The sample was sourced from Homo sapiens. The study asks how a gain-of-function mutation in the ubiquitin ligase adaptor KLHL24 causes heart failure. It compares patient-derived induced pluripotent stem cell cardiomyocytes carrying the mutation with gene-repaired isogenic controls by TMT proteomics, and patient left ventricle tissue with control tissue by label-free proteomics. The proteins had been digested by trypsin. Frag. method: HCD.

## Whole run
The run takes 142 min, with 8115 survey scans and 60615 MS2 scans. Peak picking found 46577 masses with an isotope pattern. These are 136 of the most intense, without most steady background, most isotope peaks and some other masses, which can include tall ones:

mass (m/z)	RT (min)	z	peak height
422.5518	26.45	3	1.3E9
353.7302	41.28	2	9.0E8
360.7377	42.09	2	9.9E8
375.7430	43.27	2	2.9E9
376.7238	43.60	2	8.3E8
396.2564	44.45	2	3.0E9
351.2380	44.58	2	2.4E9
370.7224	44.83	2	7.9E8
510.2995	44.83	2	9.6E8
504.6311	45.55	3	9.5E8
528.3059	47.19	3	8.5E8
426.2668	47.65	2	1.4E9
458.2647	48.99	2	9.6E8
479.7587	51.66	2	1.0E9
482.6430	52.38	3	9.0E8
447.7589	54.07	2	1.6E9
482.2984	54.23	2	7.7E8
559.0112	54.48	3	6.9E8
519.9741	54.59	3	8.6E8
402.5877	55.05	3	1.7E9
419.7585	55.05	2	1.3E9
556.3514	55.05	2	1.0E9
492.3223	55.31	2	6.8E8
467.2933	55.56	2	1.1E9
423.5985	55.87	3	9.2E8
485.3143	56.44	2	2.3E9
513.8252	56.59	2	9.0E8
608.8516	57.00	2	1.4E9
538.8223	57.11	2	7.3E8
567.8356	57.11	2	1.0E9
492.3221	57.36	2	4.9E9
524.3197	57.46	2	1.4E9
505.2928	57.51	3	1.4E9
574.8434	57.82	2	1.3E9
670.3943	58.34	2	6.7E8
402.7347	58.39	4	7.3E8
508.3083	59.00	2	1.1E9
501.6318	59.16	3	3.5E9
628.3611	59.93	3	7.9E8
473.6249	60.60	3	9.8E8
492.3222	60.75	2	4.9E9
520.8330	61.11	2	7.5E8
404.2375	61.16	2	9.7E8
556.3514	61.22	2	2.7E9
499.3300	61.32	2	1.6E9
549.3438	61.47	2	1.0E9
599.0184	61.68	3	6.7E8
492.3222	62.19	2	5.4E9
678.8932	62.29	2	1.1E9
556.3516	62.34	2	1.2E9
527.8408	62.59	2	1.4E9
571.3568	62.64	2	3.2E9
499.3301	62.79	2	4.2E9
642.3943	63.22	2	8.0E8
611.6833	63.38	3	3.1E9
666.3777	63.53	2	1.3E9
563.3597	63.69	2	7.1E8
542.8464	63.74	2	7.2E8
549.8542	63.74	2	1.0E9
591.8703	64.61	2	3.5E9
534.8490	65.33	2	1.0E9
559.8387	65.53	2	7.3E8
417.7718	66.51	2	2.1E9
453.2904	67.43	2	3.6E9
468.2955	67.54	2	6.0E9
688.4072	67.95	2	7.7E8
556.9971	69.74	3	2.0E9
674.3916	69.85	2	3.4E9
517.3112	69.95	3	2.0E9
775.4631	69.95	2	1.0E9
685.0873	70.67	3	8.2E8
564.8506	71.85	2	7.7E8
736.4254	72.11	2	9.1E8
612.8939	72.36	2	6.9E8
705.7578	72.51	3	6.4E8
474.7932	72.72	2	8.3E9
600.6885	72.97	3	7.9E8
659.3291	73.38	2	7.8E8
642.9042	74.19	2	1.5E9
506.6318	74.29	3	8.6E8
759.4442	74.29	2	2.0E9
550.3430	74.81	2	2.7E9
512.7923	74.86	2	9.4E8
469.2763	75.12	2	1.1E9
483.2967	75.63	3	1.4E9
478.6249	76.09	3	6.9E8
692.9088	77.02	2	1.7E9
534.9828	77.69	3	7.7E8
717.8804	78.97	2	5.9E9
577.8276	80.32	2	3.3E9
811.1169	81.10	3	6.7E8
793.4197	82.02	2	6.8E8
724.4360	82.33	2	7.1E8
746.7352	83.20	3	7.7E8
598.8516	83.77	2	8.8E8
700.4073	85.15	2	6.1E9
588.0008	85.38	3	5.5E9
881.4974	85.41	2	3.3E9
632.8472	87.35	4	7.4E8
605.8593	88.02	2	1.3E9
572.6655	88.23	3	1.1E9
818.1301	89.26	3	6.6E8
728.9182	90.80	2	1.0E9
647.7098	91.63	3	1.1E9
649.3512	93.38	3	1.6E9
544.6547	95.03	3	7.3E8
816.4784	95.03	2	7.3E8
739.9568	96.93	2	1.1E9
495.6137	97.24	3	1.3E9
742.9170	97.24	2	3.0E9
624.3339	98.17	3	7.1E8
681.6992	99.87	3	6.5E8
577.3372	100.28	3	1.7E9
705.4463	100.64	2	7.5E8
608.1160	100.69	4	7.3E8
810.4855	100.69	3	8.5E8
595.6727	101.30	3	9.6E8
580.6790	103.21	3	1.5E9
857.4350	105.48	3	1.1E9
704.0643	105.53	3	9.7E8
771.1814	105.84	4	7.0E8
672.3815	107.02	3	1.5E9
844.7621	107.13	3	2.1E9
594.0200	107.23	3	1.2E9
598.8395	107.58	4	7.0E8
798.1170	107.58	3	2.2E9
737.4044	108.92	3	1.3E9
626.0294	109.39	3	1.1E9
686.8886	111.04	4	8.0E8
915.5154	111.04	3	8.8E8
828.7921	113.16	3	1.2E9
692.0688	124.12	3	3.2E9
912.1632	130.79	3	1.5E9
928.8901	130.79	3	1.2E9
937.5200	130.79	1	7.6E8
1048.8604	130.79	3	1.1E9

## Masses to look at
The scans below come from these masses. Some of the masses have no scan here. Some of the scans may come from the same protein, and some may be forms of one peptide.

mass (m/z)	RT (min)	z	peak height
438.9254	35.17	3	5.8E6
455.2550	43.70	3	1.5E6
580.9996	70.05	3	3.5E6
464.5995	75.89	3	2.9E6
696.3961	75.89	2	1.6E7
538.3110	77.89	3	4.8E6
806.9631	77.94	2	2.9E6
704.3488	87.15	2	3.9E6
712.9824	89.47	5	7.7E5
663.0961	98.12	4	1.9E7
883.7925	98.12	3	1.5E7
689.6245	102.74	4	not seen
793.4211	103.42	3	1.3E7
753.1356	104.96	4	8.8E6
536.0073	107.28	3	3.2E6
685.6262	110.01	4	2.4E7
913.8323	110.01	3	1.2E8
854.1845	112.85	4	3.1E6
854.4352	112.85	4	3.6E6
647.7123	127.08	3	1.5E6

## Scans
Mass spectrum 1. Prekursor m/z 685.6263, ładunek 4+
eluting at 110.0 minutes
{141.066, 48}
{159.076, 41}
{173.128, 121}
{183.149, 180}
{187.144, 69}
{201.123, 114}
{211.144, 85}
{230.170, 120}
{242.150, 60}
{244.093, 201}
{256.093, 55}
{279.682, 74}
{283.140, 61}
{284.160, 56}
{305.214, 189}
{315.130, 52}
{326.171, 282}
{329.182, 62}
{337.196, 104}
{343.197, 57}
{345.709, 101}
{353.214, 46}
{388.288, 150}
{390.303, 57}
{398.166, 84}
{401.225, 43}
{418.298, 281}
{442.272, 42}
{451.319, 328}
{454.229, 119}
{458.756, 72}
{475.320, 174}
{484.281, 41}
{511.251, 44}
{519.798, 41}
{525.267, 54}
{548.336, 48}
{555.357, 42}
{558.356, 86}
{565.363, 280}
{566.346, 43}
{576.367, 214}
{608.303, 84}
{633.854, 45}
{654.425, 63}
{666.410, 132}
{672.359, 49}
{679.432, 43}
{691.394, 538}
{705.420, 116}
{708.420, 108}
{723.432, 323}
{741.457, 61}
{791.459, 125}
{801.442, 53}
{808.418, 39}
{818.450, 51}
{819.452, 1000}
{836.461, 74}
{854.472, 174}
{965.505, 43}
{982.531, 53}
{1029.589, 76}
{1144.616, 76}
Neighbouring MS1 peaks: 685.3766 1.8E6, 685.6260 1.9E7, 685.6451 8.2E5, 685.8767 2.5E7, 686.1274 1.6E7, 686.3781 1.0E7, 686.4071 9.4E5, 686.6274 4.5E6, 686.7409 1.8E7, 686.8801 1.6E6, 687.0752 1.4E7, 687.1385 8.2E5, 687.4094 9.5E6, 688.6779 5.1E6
Ion assignments: 819.452 -> b(5) | 691.394 -> b(4) | 451.319 -> y(1) | 723.432 -> y(4) | 326.171 -> int. PLD | 418.298 -> b(1) | 565.363 -> y(2) | 576.367 -> b(3) | 244.093 -> int. DQ | 305.214 -> cleaved tag | 183.149 -> int. PL-CO | 475.320 -> b(2) | 854.472 -> y(5) | 666.410 -> y(3) | 791.459 -> a(5) | 173.128 -> int. IS-CO | 454.229 -> int. DQPL | 705.420 -> y(4)-H2O | 201.123 -> int. IS | 558.356 -> b(3)-H2O | 211.144 -> int. PL | 1029.589 -> b(7) | 1144.616 -> b(8) | 836.461 -> y(5)-H2O | 329.182 -> int. SLQ | 242.150 -> int. LQ | 390.303 -> a(1) | 525.267 -> int. PLDQA | 801.442 -> b(5)-H2O | 982.531 -> y(6) | 315.130 -> int. DQA | 141.066 -> int. GT-H2O | 548.336 -> y(2)-NH3 | 353.214 -> y(4)-H2O^2 | 965.505 -> y(6)-NH3 | 159.076 -> int. GT
Matches:
#1 (+304.21)-LGTDQPLDQATISLQMGTNK(+304.21): secure
Source protein: Calponin-1 (CNN1, P51911)

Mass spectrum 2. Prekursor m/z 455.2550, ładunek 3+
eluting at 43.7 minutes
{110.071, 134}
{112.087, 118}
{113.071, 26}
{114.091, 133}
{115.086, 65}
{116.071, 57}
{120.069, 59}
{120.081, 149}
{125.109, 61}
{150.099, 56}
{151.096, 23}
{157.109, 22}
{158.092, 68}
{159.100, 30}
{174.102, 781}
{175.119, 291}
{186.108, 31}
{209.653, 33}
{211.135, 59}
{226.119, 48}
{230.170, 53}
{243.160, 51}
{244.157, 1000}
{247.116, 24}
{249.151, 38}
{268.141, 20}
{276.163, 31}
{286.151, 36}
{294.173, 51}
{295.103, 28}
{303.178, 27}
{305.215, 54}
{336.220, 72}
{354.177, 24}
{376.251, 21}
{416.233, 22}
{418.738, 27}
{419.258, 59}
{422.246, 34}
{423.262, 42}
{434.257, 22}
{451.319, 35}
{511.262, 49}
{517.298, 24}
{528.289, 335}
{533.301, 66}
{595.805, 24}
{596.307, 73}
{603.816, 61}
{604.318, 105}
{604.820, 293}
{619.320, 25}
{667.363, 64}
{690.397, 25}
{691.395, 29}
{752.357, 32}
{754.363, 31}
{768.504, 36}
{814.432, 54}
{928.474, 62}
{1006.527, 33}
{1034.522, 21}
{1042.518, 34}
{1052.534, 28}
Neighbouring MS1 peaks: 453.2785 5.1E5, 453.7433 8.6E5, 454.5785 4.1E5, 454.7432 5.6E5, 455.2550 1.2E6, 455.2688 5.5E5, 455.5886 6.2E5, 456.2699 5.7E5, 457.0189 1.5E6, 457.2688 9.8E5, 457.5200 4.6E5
Ion assignments: 528.289 -> y(4) | 175.119 -> y(1) | 120.081 -> imm. F | 112.087 -> imm. R-NH3 | 158.092 -> y(1)-NH3 | 533.301 -> b(2) | 667.363 -> y(5)-NH3 | 928.474 -> y(7)-NH3 | 419.258 -> b(1) | 305.215 -> cleaved tag | 814.432 -> y(6)-NH3 | 511.262 -> y(4)-NH3 | 286.151 -> y(2)-NH3 | 303.178 -> y(2) | 418.738 -> b(4)^2 | 354.177 -> int. PQQ | 416.233 -> y(6)^2 | 157.109 -> y(1)-H2O
Matches:
#1 (+304.21)-NNFRPQQR: secure
Source protein: Receptor-type tyrosine-protein phosphatase gamma (PTPRG, P23470)

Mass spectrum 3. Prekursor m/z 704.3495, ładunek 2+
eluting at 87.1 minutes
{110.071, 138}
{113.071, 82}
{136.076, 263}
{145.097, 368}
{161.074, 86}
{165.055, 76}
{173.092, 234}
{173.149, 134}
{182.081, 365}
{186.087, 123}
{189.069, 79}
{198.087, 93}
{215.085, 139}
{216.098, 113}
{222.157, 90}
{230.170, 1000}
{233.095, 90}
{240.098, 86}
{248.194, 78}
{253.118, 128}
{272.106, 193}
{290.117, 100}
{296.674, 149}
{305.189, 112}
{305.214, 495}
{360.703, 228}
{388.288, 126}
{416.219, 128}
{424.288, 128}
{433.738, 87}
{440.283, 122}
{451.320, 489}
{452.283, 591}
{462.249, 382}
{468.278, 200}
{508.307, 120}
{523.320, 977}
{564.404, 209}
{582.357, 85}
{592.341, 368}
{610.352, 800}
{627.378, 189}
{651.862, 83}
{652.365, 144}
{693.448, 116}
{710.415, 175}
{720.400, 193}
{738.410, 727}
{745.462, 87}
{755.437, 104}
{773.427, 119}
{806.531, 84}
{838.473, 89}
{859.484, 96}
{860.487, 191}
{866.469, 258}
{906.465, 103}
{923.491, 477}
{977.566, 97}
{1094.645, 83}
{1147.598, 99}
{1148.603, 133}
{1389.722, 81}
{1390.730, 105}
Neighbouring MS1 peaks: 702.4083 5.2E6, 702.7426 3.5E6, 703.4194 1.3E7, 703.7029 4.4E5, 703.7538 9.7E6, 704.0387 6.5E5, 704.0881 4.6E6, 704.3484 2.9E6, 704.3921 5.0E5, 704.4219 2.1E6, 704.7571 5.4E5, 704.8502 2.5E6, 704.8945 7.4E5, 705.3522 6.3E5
Ion assignments: 523.320 -> b(2) | 610.352 -> b(3) | 738.410 -> b(4) | 452.283 -> b(1) | 305.214 -> cleaved tag | 923.491 -> b(6) | 592.341 -> b(3)-H2O | 182.081 -> y(1) | 136.076 -> imm. Y | 866.469 -> b(5) | 720.400 -> b(4)-H2O | 272.106 -> int. GMT-H2O | 710.415 -> a(4) | 253.118 -> y(2) | 424.288 -> a(1) | 906.465 -> b(6)-NH3 | 290.117 -> int. GMT | 838.473 -> a(5) | 582.357 -> a(3)
Matches:
#1 (+304.21)-FASQQGMTAY: secure
Source protein: Calponin-1 (CNN1, P51911)

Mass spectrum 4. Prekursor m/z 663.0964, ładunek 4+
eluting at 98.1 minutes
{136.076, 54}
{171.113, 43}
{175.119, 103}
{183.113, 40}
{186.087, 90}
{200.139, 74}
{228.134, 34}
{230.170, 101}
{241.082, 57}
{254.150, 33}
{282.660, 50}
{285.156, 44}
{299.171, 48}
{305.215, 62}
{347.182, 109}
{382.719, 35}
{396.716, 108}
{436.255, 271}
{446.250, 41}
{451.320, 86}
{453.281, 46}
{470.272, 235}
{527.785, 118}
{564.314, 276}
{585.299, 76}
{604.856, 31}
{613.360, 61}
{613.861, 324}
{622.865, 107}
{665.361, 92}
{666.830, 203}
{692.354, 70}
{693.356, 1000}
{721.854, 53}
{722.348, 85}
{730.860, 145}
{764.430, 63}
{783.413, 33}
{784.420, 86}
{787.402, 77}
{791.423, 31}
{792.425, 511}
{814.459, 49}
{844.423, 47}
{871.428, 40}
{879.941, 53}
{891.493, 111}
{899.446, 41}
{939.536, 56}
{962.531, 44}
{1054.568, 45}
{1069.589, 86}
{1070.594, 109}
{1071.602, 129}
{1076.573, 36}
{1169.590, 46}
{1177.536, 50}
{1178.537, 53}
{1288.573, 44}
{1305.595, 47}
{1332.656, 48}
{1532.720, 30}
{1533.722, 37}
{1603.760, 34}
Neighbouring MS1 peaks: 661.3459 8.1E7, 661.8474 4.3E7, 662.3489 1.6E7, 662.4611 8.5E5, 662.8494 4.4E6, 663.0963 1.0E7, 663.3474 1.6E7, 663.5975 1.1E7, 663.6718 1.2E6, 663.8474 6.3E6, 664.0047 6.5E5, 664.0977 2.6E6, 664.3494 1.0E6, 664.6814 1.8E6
Ion assignments: 693.356 -> b(3) | 792.425 -> b(4) | 564.314 -> b(2) | 436.255 -> b(1) | 470.272 -> y(6)^2 | 666.830 -> y(9)^2 | 730.860 -> y(10)^2 | 527.785 -> y(7)^2 | 891.493 -> b(5) | 175.119 -> y(1) | 665.361 -> a(3) | 186.087 -> int. AN | 722.348 -> y(10)-NH3^2 | 787.402 -> y(11)^2 | 585.299 -> y(8)^2 | 200.139 -> int. NL-CO | 764.430 -> a(4) | 305.215 -> cleaved tag | 939.536 -> y(6) | 136.076 -> imm. Y | 879.941 -> y(13)^2 | 721.854 -> y(10)-H2O^2 | 299.171 -> int. ANL | 1332.656 -> y(9) | 844.423 -> y(12)^2 | 1169.590 -> y(8) | 1054.568 -> y(7) | 285.156 -> int. VAN | 962.531 -> b(6) | 171.113 -> int. VA | 871.428 -> y(13)-NH3^2 | 1076.573 -> b(7) | 228.134 -> int. NL
Matches:
#1 (+304.21)-MQEVVANLQYDDGSGMK(+304.21)R: secure
Source protein: DNA damage-binding protein 1 (DDB1, Q16531)

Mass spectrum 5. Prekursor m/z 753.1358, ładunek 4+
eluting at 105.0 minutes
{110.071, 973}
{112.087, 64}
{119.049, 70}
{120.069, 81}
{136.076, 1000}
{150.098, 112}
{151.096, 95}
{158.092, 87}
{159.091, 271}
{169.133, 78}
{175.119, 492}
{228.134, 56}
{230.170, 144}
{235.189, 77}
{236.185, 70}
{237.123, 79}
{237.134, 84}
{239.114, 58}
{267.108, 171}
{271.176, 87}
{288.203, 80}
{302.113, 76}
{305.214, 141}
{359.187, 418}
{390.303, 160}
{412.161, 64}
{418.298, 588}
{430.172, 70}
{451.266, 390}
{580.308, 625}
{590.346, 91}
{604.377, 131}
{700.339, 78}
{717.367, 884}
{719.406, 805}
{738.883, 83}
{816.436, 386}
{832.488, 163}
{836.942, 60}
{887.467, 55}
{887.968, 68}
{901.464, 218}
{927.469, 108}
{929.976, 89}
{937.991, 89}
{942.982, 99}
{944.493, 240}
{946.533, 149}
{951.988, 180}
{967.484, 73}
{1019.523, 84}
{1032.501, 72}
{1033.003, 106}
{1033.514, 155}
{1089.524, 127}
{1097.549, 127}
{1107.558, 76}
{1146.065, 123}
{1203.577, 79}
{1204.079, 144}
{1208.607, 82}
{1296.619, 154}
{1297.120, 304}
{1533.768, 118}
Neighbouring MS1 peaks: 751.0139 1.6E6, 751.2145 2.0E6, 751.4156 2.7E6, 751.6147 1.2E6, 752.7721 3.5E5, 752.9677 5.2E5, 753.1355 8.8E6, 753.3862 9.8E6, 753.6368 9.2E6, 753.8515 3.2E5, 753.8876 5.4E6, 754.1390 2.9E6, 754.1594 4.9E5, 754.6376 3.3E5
Ion assignments: 136.076 -> imm. Y | 110.071 -> imm. H | 717.367 -> y(5) | 719.406 -> b(3) | 580.308 -> y(4) | 418.298 -> b(1) | 175.119 -> y(1) | 359.187 -> y(5)^2 | 451.266 -> y(3) | 816.436 -> y(6) | 1297.120 -> y(20)^2+i | 159.091 -> imm. W | 944.493 -> y(7) | 901.464 -> b(12)^2 | 951.988 -> b(13)^2 | 267.108 -> int. HE | 832.488 -> b(4) | 390.303 -> a(1) | 1033.514 -> b(14)^2 | 1296.619 -> y(20)^2 | 946.533 -> b(5) | 1204.079 -> y(19)^2+i | 305.214 -> cleaved tag | 604.377 -> b(2) | 1089.524 -> y(17)^2 | 1097.549 -> b(15)^2 | 1146.065 -> y(18)^2 | 1533.768 -> y(12) | 927.469 -> y(7)-NH3 | 1033.003 -> y(16)^2+i | 942.982 -> b(13)-H2O^2 | 158.092 -> y(1)-NH3 | 271.176 -> y(2)-NH3 | 237.134 -> int. VH | 738.883 -> b(9)^2 | 1208.607 -> y(9) | 288.203 -> y(2) | 1203.577 -> y(19)^2 | 700.339 -> y(5)-NH3 | 302.113 -> int. WD | 1107.558 -> y(8) | 1032.501 -> y(16)^2 | 430.172 -> int. HEY | 412.161 -> int. HEY-H2O | 112.087 -> imm. R-NH3 | 836.942 -> b(11)^2 | 239.114 -> int. HE-CO | 228.134 -> int. LN
Matches:
#1 (+304.21)-IWDLNMENRPVETYQVHEYLR: secure
Source protein: Serine/threonine-protein phosphatase 2A 55 kDa regulatory subunit B alpha isoform (PPP2R2A, P63151)

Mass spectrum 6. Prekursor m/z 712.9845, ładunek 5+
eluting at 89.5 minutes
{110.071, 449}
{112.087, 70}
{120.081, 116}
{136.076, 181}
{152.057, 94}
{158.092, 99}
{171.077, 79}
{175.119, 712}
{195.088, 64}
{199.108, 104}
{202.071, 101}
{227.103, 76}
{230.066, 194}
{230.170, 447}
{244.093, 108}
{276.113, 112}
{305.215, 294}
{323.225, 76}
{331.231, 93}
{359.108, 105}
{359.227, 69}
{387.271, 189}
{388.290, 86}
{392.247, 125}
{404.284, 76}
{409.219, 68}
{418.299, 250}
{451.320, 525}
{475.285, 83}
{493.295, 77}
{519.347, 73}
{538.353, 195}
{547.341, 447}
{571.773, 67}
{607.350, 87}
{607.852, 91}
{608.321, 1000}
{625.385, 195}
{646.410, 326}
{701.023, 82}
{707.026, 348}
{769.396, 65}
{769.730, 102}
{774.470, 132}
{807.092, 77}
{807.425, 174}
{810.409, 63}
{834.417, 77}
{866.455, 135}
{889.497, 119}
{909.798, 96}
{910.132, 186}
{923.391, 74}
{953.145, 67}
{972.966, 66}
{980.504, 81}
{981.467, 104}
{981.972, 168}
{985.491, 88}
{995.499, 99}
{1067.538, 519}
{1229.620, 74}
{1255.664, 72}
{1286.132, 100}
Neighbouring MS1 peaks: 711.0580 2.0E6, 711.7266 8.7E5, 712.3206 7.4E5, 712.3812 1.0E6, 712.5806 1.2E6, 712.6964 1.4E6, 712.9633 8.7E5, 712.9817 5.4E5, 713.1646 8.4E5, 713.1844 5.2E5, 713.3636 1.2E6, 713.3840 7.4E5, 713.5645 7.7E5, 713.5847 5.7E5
Ion assignments: 451.320 -> y(1) | 547.341 -> b(2) | 646.410 -> b(3) | 305.215 -> cleaved tag | 418.299 -> b(1) | 538.353 -> y(2) | 625.385 -> y(3) | 774.470 -> b(4) | 889.497 -> b(5) | 519.347 -> a(2) | 112.087 -> imm. R-NH3
Matches:
#1 (+304.21)-IEVQDTSGGTTALRPSASTQALSSSVSSSK(+304.21): probable
Source protein: DNA damage-binding protein 1 (DDB1, Q16531)

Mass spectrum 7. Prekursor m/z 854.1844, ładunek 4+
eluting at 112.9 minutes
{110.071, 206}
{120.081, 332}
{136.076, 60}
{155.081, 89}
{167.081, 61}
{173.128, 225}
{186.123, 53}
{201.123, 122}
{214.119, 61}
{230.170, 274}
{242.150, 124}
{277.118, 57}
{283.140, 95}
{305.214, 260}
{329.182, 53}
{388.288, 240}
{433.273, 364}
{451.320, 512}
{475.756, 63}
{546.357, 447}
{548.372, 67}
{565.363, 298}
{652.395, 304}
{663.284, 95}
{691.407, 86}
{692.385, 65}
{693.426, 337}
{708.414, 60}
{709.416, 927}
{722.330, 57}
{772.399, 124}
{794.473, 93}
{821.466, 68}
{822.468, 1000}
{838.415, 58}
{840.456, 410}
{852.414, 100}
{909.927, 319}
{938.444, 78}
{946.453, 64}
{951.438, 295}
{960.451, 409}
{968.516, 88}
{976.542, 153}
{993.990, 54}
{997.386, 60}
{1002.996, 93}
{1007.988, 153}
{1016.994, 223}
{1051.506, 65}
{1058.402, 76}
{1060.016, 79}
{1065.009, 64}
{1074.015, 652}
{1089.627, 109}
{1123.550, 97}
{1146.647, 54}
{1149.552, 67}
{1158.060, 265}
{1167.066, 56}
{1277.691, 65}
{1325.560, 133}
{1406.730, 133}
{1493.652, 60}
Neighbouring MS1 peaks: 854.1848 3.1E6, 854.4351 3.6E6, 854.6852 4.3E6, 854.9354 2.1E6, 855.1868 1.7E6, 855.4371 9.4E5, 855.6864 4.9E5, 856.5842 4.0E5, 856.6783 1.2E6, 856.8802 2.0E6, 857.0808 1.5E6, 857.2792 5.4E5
Ion assignments: 822.468 -> b(4) | 709.416 -> y(4) | 1074.015 -> b(16)^2 | 451.320 -> y(1) | 546.357 -> b(2) | 840.456 -> y(5) | 960.451 -> b(14)^2 | 433.273 -> b(1) | 693.426 -> b(3) | 120.081 -> imm. F | 909.927 -> b(13)^2 | 652.395 -> y(3) | 565.363 -> y(2) | 951.438 -> b(14)-H2O^2 | 1158.060 -> b(18)-H2O^2 | 305.214 -> cleaved tag | 173.128 -> int. SL-CO | 1016.994 -> b(15)^2 | 110.071 -> imm. H | 1007.988 -> b(15)-H2O^2 | 976.542 -> b(6) | 1406.730 -> b(10) | 772.399 -> b(11)^2 | 242.150 -> int. LQ | 201.123 -> int. SL | 1089.627 -> b(7) | 852.414 -> b(12)^2 | 1123.550 -> b(17)^2 | 794.473 -> a(4) | 155.081 -> int. PG | 968.516 -> y(6) | 691.407 -> y(4)-H2O | 1060.016 -> y(16)-H2O^2 | 692.385 -> y(4)-NH3 | 1277.691 -> b(9) | 1065.009 -> b(16)-H2O^2 | 475.756 -> y(6)-H2O^2 | 214.119 -> int. NV | 277.118 -> int. FE | 1167.066 -> b(18)^2 | 1146.647 -> b(8) | 186.123 -> int. NV-CO | 329.182 -> int. TLN
Matches:
#1 (+304.21)-QIFEPGLGMEHC(+57.02)DTLNVSLQMGSNK(+304.21): secure
Source protein: Calponin-1 (CNN1, P51911)

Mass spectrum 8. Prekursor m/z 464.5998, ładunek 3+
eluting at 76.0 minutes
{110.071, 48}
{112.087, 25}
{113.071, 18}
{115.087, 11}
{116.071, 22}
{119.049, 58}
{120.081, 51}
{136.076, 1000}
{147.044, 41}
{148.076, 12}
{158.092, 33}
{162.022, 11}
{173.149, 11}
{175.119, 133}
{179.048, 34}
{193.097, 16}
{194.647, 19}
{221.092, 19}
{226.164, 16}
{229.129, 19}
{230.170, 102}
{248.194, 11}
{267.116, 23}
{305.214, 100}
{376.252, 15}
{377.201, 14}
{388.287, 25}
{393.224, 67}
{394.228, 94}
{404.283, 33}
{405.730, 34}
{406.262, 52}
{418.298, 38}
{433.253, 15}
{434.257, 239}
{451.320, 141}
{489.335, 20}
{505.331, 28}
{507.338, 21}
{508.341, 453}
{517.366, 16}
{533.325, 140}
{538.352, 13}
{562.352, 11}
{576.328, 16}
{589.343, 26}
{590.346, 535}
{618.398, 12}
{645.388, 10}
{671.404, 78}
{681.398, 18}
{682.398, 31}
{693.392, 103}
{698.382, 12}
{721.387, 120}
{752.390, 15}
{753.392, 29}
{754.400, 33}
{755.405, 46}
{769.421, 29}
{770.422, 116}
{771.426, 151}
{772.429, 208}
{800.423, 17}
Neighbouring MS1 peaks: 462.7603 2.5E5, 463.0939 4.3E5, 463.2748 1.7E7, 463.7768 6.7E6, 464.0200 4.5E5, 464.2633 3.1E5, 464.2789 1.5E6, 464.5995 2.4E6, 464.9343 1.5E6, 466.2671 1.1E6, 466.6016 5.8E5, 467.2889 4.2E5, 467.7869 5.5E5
Ion assignments: 136.076 -> imm. Y | 590.346 -> b(3) | 508.341 -> y(2) | 434.257 -> b(1) | 451.320 -> y(1) | 533.325 -> b(2) | 721.387 -> b(4) | 693.392 -> a(4) | 305.214 -> cleaved tag | 671.404 -> y(3) | 406.262 -> a(1) | 505.331 -> a(2) | 221.092 -> int. YG | 226.164 -> y(1)^2 | 193.097 -> int. YG-CO | 562.352 -> a(3)
Matches:
#1 (+304.21)-EVGMYGK(+304.21): secure
Source protein: DNA damage-binding protein 1 (DDB1, Q16531)

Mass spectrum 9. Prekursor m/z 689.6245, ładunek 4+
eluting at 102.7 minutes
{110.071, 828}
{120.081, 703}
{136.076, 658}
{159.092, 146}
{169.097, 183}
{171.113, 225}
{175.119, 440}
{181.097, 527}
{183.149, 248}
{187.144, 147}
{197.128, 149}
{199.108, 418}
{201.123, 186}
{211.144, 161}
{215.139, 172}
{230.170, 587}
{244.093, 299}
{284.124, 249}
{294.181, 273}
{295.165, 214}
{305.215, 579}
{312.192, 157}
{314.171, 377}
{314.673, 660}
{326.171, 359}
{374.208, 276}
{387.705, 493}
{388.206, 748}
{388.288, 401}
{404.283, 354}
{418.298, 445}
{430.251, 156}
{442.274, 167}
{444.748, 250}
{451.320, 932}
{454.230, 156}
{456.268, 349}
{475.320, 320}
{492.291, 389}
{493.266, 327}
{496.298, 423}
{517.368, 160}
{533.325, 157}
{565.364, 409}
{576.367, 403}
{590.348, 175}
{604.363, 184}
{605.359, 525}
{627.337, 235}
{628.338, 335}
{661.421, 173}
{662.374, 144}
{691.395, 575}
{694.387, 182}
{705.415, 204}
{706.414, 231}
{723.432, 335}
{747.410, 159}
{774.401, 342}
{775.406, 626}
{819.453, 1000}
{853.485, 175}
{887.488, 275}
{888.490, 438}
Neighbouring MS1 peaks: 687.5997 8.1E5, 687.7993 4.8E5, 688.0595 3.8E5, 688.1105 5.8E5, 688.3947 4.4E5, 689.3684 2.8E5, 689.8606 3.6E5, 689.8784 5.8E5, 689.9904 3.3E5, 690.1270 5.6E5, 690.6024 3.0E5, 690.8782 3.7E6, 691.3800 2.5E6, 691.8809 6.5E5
Relative to scan 1, this peptide measures about 15.99 Da heavier. Recurring here: that scan's b(1), b(2), b(3), b(4), b(5), y(1), y(2) and y(4).
Ion assignments: 819.453 -> b(5) | 451.320 -> y(1) | 305.215 -> cleaved tag | 691.395 -> b(4) | 418.298 -> b(1) | 565.364 -> y(2) | 576.367 -> b(3) | 326.171 -> int. PLD | 723.432 -> y(4) | 475.320 -> b(2) | 705.415 -> y(4)-H2O | 454.230 -> int. DQPL
Matches:
#1 (+304.21)-LGTDQPLDQATISLQM(+15.99)GTNK(+304.21): probable
Source protein: Calponin-1 (CNN1, P51911)

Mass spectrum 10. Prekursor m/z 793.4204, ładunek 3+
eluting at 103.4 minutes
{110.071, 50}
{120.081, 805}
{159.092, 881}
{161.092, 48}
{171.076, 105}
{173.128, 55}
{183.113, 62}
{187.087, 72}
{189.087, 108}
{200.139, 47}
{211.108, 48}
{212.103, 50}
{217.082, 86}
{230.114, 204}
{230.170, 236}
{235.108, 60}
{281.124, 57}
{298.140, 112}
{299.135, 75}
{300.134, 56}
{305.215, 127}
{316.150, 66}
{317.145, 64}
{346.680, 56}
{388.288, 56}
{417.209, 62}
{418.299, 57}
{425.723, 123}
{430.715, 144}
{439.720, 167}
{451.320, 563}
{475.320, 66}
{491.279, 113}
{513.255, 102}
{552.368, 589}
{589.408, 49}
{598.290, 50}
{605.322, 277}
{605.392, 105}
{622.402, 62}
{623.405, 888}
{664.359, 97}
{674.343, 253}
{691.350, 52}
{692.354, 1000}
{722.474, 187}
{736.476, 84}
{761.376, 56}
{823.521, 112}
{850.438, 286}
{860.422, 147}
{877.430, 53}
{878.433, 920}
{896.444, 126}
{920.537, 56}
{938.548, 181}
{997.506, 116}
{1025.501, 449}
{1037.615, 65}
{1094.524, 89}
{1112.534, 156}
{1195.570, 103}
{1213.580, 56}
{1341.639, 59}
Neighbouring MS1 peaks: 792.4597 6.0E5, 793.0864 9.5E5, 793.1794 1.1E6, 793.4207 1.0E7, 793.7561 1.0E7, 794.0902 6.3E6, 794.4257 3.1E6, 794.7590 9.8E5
Ion assignments: 692.354 -> b(4) | 878.433 -> b(5) | 623.405 -> y(3) | 159.092 -> imm. W | 120.081 -> imm. F | 552.368 -> y(2) | 451.320 -> y(1) | 1025.501 -> b(6) | 850.438 -> a(5) | 605.322 -> b(3) | 674.343 -> b(4)-H2O | 230.114 -> int. TQ | 722.474 -> y(4) | 938.548 -> y(6) | 1112.534 -> b(7) | 860.422 -> b(5)-H2O | 305.215 -> cleaved tag | 997.506 -> a(6) | 491.279 -> b(2) | 823.521 -> y(5) | 298.140 -> int. VDT-H2O | 189.087 -> int. ST | 605.392 -> y(3)-H2O | 171.076 -> int. ST-H2O | 1195.570 -> b(8)-H2O | 664.359 -> a(4) | 1094.524 -> b(7)-H2O | 217.082 -> int. DT | 299.135 -> int. STQ-H2O | 316.150 -> int. VDT | 1037.615 -> y(7) | 317.145 -> int. STQ | 235.108 -> int. FS | 1341.639 -> b(9) | 920.537 -> y(6)-H2O | 1213.580 -> b(8) | 212.103 -> int. TQ-H2O | 161.092 -> int. ST-CO
Matches:
#1 (+304.21)-GENSWFSTQVDTVATK(+304.21): secure
Source protein: Amino acid transporter heavy chain SLC3A2 (SLC3A2, P08195)

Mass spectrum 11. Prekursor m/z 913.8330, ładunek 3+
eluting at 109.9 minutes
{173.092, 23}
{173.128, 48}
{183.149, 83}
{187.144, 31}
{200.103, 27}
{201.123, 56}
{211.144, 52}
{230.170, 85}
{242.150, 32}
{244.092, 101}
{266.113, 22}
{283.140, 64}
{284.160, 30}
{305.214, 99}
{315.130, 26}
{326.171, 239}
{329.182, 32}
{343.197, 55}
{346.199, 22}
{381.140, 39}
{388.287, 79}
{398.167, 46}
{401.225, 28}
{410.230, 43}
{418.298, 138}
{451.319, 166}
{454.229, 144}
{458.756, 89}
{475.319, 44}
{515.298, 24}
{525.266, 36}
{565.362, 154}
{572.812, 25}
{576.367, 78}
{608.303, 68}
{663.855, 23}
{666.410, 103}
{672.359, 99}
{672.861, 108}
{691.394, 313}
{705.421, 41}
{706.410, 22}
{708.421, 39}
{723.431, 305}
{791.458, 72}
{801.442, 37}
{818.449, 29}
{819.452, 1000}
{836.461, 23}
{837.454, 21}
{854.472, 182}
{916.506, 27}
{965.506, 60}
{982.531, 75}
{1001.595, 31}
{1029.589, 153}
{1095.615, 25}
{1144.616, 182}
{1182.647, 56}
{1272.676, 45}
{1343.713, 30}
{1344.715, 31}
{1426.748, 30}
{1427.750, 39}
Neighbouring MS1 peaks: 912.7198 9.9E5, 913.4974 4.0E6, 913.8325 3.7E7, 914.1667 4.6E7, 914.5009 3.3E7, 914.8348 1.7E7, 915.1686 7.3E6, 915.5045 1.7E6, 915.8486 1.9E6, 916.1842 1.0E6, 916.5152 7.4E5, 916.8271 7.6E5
Same neutral mass as scan 1, in a different charge state and at about the same time. Recurring here: scan 1's b(7), b(8), y(1), y(2), y(3), y(4), y(5) and y(6).
Ion assignments: 819.452 -> b(5) | 691.394 -> b(4) | 723.431 -> y(4) | 326.171 -> int. PLD | 854.472 -> y(5) | 1144.616 -> b(8) | 451.319 -> y(1) | 565.362 -> y(2) | 1029.589 -> b(7) | 454.229 -> int. DQPL | 418.298 -> b(1) | 666.410 -> y(3) | 244.092 -> int. DQ | 305.214 -> cleaved tag | 183.149 -> int. PL-CO | 576.367 -> b(3) | 982.531 -> y(6) | 791.458 -> a(5) | 965.506 -> y(6)-NH3 | 1182.647 -> y(8) | 201.123 -> int. IS | 211.144 -> int. PL | 173.128 -> int. IS-CO | 1272.676 -> b(9) | 475.319 -> b(2) | 705.421 -> y(4)-H2O | 1427.750 -> b(11)-H2O+i | 801.442 -> b(5)-H2O | 525.266 -> int. PLDQA | 242.150 -> int. LQ | 329.182 -> int. SLQ | 1344.715 -> b(10)+i | 1001.595 -> a(7) | 1343.713 -> b(10) | 1426.748 -> b(11)-H2O | 916.506 -> b(6) | 200.103 -> int. QA | 315.130 -> int. DQA | 1095.615 -> y(7) | 836.461 -> y(5)-H2O | 173.092 -> int. AT | 706.410 -> y(4)-NH3
Matches:
#1 (+304.21)-LGTDQPLDQATISLQMGTNK(+304.21): secure
Source protein: Calponin-1 (CNN1, P51911)

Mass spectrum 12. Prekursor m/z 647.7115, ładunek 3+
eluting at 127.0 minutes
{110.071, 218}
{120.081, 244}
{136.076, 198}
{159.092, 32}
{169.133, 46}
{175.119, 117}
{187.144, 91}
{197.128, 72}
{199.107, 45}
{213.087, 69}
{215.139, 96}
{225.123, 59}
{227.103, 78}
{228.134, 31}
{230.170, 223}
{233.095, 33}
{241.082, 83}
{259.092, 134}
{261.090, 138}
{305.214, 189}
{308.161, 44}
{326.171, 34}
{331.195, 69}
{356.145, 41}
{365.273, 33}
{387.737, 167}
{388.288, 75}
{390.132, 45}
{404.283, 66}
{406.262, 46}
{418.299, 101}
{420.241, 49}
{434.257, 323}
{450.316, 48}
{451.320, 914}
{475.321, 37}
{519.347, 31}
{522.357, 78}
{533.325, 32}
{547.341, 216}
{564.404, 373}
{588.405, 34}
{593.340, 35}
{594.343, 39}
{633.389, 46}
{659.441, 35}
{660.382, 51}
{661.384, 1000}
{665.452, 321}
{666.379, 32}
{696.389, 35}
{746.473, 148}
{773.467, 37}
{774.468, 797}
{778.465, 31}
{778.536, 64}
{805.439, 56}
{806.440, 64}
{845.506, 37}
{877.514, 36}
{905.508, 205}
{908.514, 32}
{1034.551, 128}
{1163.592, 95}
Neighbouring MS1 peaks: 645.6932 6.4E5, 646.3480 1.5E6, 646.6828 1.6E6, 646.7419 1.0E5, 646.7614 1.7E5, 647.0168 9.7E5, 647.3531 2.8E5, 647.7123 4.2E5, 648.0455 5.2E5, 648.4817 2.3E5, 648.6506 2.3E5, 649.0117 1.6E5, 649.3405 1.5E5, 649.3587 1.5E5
Ion assignments: 661.384 -> b(3) | 451.320 -> y(1) | 774.468 -> b(4) | 564.404 -> y(2) | 434.257 -> b(1) | 665.452 -> y(3) | 547.341 -> b(2) | 905.508 -> b(5) | 305.214 -> cleaved tag | 746.473 -> a(4) | 261.090 -> int. ME | 259.092 -> int. EE | 1034.551 -> b(6) | 215.139 -> int. LT | 1163.592 -> b(7) | 187.144 -> int. LT-CO | 241.082 -> int. EE-H2O | 197.128 -> int. LT-H2O | 778.536 -> y(4) | 633.389 -> a(3) | 406.262 -> a(1) | 390.132 -> int. MEE | 877.514 -> a(5) | 233.095 -> int. ME-CO | 519.347 -> a(2) | 228.134 -> int. IN
Matches:
#1 (+304.21)-EINLMEELTLK(+304.21): secure
Source protein: Probable ATP-dependent RNA helicase DDX6 (DDX6, P26196)

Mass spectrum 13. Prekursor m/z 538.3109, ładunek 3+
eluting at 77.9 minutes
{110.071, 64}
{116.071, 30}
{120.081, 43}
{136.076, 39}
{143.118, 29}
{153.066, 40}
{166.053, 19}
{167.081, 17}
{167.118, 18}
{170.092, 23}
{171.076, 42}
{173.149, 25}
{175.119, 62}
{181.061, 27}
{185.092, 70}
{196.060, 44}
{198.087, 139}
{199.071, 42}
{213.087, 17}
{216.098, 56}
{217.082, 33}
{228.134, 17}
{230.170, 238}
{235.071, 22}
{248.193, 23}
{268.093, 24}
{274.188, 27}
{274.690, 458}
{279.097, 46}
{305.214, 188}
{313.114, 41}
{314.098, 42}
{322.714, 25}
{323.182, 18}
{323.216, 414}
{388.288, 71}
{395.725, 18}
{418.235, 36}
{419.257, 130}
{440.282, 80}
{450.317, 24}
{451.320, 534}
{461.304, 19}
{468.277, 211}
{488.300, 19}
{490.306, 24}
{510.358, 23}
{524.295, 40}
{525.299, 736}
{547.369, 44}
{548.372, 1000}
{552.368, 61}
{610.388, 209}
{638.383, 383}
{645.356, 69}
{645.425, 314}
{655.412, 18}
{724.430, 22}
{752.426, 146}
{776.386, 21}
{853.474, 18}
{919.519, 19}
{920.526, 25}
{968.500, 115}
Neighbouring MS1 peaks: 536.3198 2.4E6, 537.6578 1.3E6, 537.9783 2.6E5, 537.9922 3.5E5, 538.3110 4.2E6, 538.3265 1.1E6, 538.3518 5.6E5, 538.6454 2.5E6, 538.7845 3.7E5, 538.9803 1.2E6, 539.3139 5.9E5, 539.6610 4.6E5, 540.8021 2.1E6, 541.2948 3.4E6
Ion assignments: 548.372 -> y(2) | 525.299 -> b(2) | 451.320 -> y(1) | 274.690 -> y(2)^2 | 323.216 -> y(3)^2 | 638.383 -> b(3) | 645.425 -> y(3) | 468.277 -> b(1) | 610.388 -> a(3) | 305.214 -> cleaved tag | 752.426 -> b(4) | 198.087 -> int. NT-H2O | 968.500 -> b(6) | 440.282 -> a(1) | 185.092 -> int. DP-CO | 216.098 -> int. NT | 199.071 -> int. TD-H2O | 136.076 -> imm. Y | 217.082 -> int. TD | 724.430 -> a(4) | 853.474 -> b(5) | 228.134 -> int. IN | 213.087 -> int. DP
Matches:
#1 (+304.21)-YGINTDPPK(+304.21): secure
Source protein: Splicing factor 3B subunit 6 (SF3B6, Q9Y3B4)

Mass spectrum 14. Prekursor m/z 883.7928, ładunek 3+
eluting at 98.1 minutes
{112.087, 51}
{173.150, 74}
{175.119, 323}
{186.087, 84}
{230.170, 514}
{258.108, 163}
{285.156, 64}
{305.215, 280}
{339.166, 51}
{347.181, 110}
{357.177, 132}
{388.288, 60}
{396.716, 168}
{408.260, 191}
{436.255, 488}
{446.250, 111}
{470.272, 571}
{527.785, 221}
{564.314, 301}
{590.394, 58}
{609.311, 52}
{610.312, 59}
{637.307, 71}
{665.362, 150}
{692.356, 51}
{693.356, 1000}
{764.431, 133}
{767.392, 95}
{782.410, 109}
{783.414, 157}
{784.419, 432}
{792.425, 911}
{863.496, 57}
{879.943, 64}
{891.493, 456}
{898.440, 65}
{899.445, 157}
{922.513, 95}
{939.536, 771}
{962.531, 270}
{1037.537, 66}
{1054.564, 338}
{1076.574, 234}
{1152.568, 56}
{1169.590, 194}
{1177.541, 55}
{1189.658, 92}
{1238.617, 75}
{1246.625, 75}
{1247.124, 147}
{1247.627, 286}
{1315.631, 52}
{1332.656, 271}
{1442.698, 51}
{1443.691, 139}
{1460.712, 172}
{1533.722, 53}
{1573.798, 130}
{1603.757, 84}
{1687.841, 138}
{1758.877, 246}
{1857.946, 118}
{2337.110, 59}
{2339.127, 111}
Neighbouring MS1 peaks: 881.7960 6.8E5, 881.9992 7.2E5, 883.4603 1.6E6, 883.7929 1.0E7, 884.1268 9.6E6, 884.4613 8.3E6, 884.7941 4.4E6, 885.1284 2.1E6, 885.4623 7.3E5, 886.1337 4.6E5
The same neutral mass as scan 4, in a different charge state and at about the same time. The peaks in common include scan 4's y(1), y(6), y(6)^2, y(7), y(7)^2, y(8), y(9) and y(13)^2.
Ion assignments: 693.356 -> b(3) | 792.425 -> b(4) | 939.536 -> y(6) | 470.272 -> y(6)^2 | 436.255 -> b(1) | 891.493 -> b(5) | 1054.564 -> y(7) | 175.119 -> y(1) | 564.314 -> b(2) | 305.215 -> cleaved tag | 1332.656 -> y(9) | 962.531 -> b(6) | 1758.877 -> y(13) | 1076.574 -> b(7) | 527.785 -> y(7)^2 | 1169.590 -> y(8) | 408.260 -> a(1) | 1460.712 -> y(10) | 258.108 -> int. QE | 665.362 -> a(3) | 1443.691 -> y(10)-NH3 | 1687.841 -> y(12) | 764.431 -> a(4) | 357.177 -> int. QEV | 1573.798 -> y(11) | 1857.946 -> y(14) | 922.513 -> y(6)-NH3 | 1189.658 -> b(8) | 186.087 -> int. AN | 1037.537 -> y(7)-NH3 | 285.156 -> int. VAN | 879.943 -> y(13)^2 | 590.394 -> y(2)-NH3 | 863.496 -> a(5) | 1152.568 -> y(8)-NH3 | 1315.631 -> y(9)-NH3 | 112.087 -> imm. R-NH3 | 1442.698 -> y(10)-H2O | 339.166 -> int. QEV-H2O
Matches:
#1 (+304.21)-MQEVVANLQYDDGSGMK(+304.21)R: secure
Source protein: DNA damage-binding protein 1 (DDB1, Q16531)

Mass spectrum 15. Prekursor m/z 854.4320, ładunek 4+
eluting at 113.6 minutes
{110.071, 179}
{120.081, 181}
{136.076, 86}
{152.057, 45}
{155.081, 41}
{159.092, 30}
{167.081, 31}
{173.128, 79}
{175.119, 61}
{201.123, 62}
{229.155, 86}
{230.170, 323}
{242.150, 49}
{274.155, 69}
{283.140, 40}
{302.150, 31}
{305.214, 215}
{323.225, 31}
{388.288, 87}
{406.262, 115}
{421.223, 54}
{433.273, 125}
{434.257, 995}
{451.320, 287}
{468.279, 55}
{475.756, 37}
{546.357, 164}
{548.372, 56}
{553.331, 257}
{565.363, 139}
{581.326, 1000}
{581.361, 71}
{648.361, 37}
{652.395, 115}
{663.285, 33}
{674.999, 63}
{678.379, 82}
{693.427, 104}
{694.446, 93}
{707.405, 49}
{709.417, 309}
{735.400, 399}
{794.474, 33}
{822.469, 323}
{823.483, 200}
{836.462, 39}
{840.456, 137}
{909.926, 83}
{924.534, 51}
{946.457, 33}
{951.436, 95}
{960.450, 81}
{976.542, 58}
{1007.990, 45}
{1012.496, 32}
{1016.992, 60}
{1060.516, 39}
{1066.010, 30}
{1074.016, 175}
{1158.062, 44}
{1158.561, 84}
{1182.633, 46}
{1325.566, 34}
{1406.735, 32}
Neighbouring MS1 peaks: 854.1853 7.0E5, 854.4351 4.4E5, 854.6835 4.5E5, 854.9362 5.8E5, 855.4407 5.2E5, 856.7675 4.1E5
Ion assignments: 822.469 -> b(4) | 709.417 -> y(4) | 451.320 -> y(1) | 305.214 -> cleaved tag | 120.081 -> imm. F | 110.071 -> imm. H | 1074.016 -> b(16)^2 | 546.357 -> b(2) | 565.363 -> y(2) | 840.456 -> y(5) | 433.273 -> b(1) | 652.395 -> y(3) | 693.427 -> b(3) | 1158.561 -> b(18)-NH3^2 | 909.926 -> b(13)^2 | 960.450 -> b(14)^2 | 1016.992 -> b(15)^2 | 976.542 -> b(6) | 1007.990 -> b(15)-H2O^2 | 1158.062 -> b(18)-H2O^2 | 1060.516 -> y(16)-NH3^2 | 475.756 -> y(6)-H2O^2 | 794.474 -> a(4) | 1406.735 -> b(10)
Matches:
#1 (+304.21)-QIFEPGLGMEHC(+57.02)DTLNVSLQMGSNK(+304.21) as its M+1 isotope: favoured
#2 (+304.21)-QIFEPGLGMEHC(+57.02)DTLNVSLQ(+0.98)MGSNK(+304.21): outside chance
#3 (+304.21)-QIFEPGLGMEHC(+57.02)DTLN(+0.98)VSLQMGSNK(+304.21): outside chance
A deamidated peptide is hard to tell from a heavier isotope of the unmodified one.
Source protein: Calponin-1 (CNN1, P51911)

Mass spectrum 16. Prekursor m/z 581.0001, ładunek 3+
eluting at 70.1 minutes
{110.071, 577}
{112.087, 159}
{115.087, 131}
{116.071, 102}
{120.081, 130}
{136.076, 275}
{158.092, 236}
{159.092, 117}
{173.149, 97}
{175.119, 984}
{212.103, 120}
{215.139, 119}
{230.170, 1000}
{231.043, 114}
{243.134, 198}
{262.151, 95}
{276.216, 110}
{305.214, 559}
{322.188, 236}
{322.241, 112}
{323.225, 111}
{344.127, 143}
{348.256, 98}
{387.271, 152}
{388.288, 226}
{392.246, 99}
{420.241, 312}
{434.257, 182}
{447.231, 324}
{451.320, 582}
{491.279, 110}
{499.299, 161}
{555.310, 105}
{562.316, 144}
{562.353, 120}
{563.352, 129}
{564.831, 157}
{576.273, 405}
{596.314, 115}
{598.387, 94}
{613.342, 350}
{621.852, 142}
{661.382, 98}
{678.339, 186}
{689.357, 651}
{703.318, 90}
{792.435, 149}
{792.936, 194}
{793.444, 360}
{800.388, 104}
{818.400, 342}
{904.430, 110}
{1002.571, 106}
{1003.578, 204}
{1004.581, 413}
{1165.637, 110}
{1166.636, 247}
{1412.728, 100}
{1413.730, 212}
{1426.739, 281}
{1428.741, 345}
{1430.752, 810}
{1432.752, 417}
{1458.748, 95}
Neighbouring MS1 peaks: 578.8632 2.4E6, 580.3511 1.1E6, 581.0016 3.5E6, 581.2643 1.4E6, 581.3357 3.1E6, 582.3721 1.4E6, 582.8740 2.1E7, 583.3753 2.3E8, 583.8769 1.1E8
Ion assignments: 175.119 -> y(1) | 305.214 -> cleaved tag | 613.342 -> y(5) | 420.241 -> b(1) | 158.092 -> y(1)-NH3 | 499.299 -> y(4) | 112.087 -> imm. R-NH3 | 564.831 -> b(4)^2 | 621.852 -> b(5)^2 | 120.081 -> imm. F | 596.314 -> y(5)-NH3 | 392.246 -> a(1) | 661.382 -> y(8)^2
Matches:
#1 (+304.21)-DFK(+304.21)ENPNLR: secure
Source protein: Serine/threonine-protein kinase PRP4 homolog (PRP4K, Q13523)

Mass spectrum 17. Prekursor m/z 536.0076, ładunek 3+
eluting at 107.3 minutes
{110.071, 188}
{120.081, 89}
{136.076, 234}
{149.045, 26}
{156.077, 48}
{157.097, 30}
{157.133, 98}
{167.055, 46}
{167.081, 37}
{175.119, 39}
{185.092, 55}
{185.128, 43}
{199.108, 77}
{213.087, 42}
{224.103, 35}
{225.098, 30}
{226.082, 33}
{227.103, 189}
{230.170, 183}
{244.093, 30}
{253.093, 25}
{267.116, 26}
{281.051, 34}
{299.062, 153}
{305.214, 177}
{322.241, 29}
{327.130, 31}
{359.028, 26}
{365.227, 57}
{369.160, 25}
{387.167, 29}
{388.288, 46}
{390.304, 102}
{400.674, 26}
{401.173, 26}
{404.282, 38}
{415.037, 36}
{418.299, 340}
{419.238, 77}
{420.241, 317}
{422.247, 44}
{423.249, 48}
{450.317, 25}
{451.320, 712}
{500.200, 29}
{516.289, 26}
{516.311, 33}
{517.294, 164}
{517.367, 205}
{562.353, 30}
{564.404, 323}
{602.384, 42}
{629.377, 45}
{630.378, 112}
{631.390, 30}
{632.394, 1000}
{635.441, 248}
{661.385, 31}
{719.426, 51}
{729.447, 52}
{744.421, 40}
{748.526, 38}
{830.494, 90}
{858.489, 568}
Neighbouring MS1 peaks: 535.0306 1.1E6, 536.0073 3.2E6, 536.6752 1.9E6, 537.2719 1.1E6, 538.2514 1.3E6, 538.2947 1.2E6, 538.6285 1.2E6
Ion assignments: 632.394 -> b(3) | 451.320 -> y(1) | 858.489 -> b(5) | 418.299 -> b(1) | 564.404 -> y(2) | 635.441 -> y(3) | 517.367 -> b(2) | 227.103 -> int. PE | 305.214 -> cleaved tag | 390.304 -> a(1) | 157.133 -> int. IA-CO | 830.494 -> a(5) | 199.108 -> int. PE-CO | 185.092 -> int. DP-CO | 729.447 -> b(4) | 185.128 -> int. IA | 213.087 -> int. DP | 748.526 -> y(4)
Matches:
#1 (+304.21)-IVDPEIALK(+304.21): secure
Source protein: Cleavage stimulation factor subunit 2 (CSTF2, P33240)

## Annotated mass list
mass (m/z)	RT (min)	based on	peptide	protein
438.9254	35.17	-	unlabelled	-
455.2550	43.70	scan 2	(+304.21)-NNFRPQQR	PTPRG
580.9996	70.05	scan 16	(+304.21)-DFK(+304.21)ENPNLR	PRP4K
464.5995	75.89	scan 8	(+304.21)-EVGMYGK(+304.21)	DDB1
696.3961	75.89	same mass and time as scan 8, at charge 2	(+304.21)-EVGMYGK(+304.21)	DDB1
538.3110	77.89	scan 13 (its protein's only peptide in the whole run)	(+304.21)-YGINTDPPK(+304.21)	SF3B6 (rests on one peptide)
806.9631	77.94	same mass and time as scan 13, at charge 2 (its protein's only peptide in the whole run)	(+304.21)-YGINTDPPK(+304.21)	SF3B6 (rests on one peptide)
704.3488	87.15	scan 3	(+304.21)-FASQQGMTAY	CNN1
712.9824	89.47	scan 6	(+304.21)-IEVQDTSGGTTALRPSASTQALSSSVSSSK(+304.21)	DDB1
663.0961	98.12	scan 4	(+304.21)-MQEVVANLQYDDGSGMK(+304.21)R	DDB1
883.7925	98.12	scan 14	(+304.21)-MQEVVANLQYDDGSGMK(+304.21)R	DDB1
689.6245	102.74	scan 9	(+304.21)-LGTDQPLDQATISLQM(+15.99)GTNK(+304.21)	CNN1
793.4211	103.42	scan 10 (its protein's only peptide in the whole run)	(+304.21)-GENSWFSTQVDTVATK(+304.21)	SLC3A2 (rests on one peptide)
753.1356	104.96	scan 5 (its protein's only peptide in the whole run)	(+304.21)-IWDLNMENRPVETYQVHEYLR	PPP2R2A (rests on one peptide)
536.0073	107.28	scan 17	(+304.21)-IVDPEIALK(+304.21)	CSTF2
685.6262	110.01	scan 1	(+304.21)-LGTDQPLDQATISLQMGTNK(+304.21)	CNN1
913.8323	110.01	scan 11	(+304.21)-LGTDQPLDQATISLQMGTNK(+304.21)	CNN1
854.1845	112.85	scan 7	(+304.21)-QIFEPGLGMEHC(+57.02)DTLNVSLQMGSNK(+304.21)	CNN1
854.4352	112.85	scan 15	(+304.21)-QIFEPGLGMEHC(+57.02)DTLNVSLQMGSNK(+304.21) as its M+1 isotope (uncertain)	CNN1
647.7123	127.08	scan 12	(+304.21)-EINLMEELTLK(+304.21)	DDX6

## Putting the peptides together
- Scans 1, 3, 7, 9, 11 and 15: 3 peptides of Calponin-1 (CNN1, P51911). These scans cover residues 173-182, 193-212 and 227-251 of its 297 residues.
- Scans 4, 6, 8 and 14: 3 peptides of DNA damage-binding protein 1 (DDB1, Q16531). These scans cover residues 54-60, 740-769 and 1105-1122 of its 1140 residues.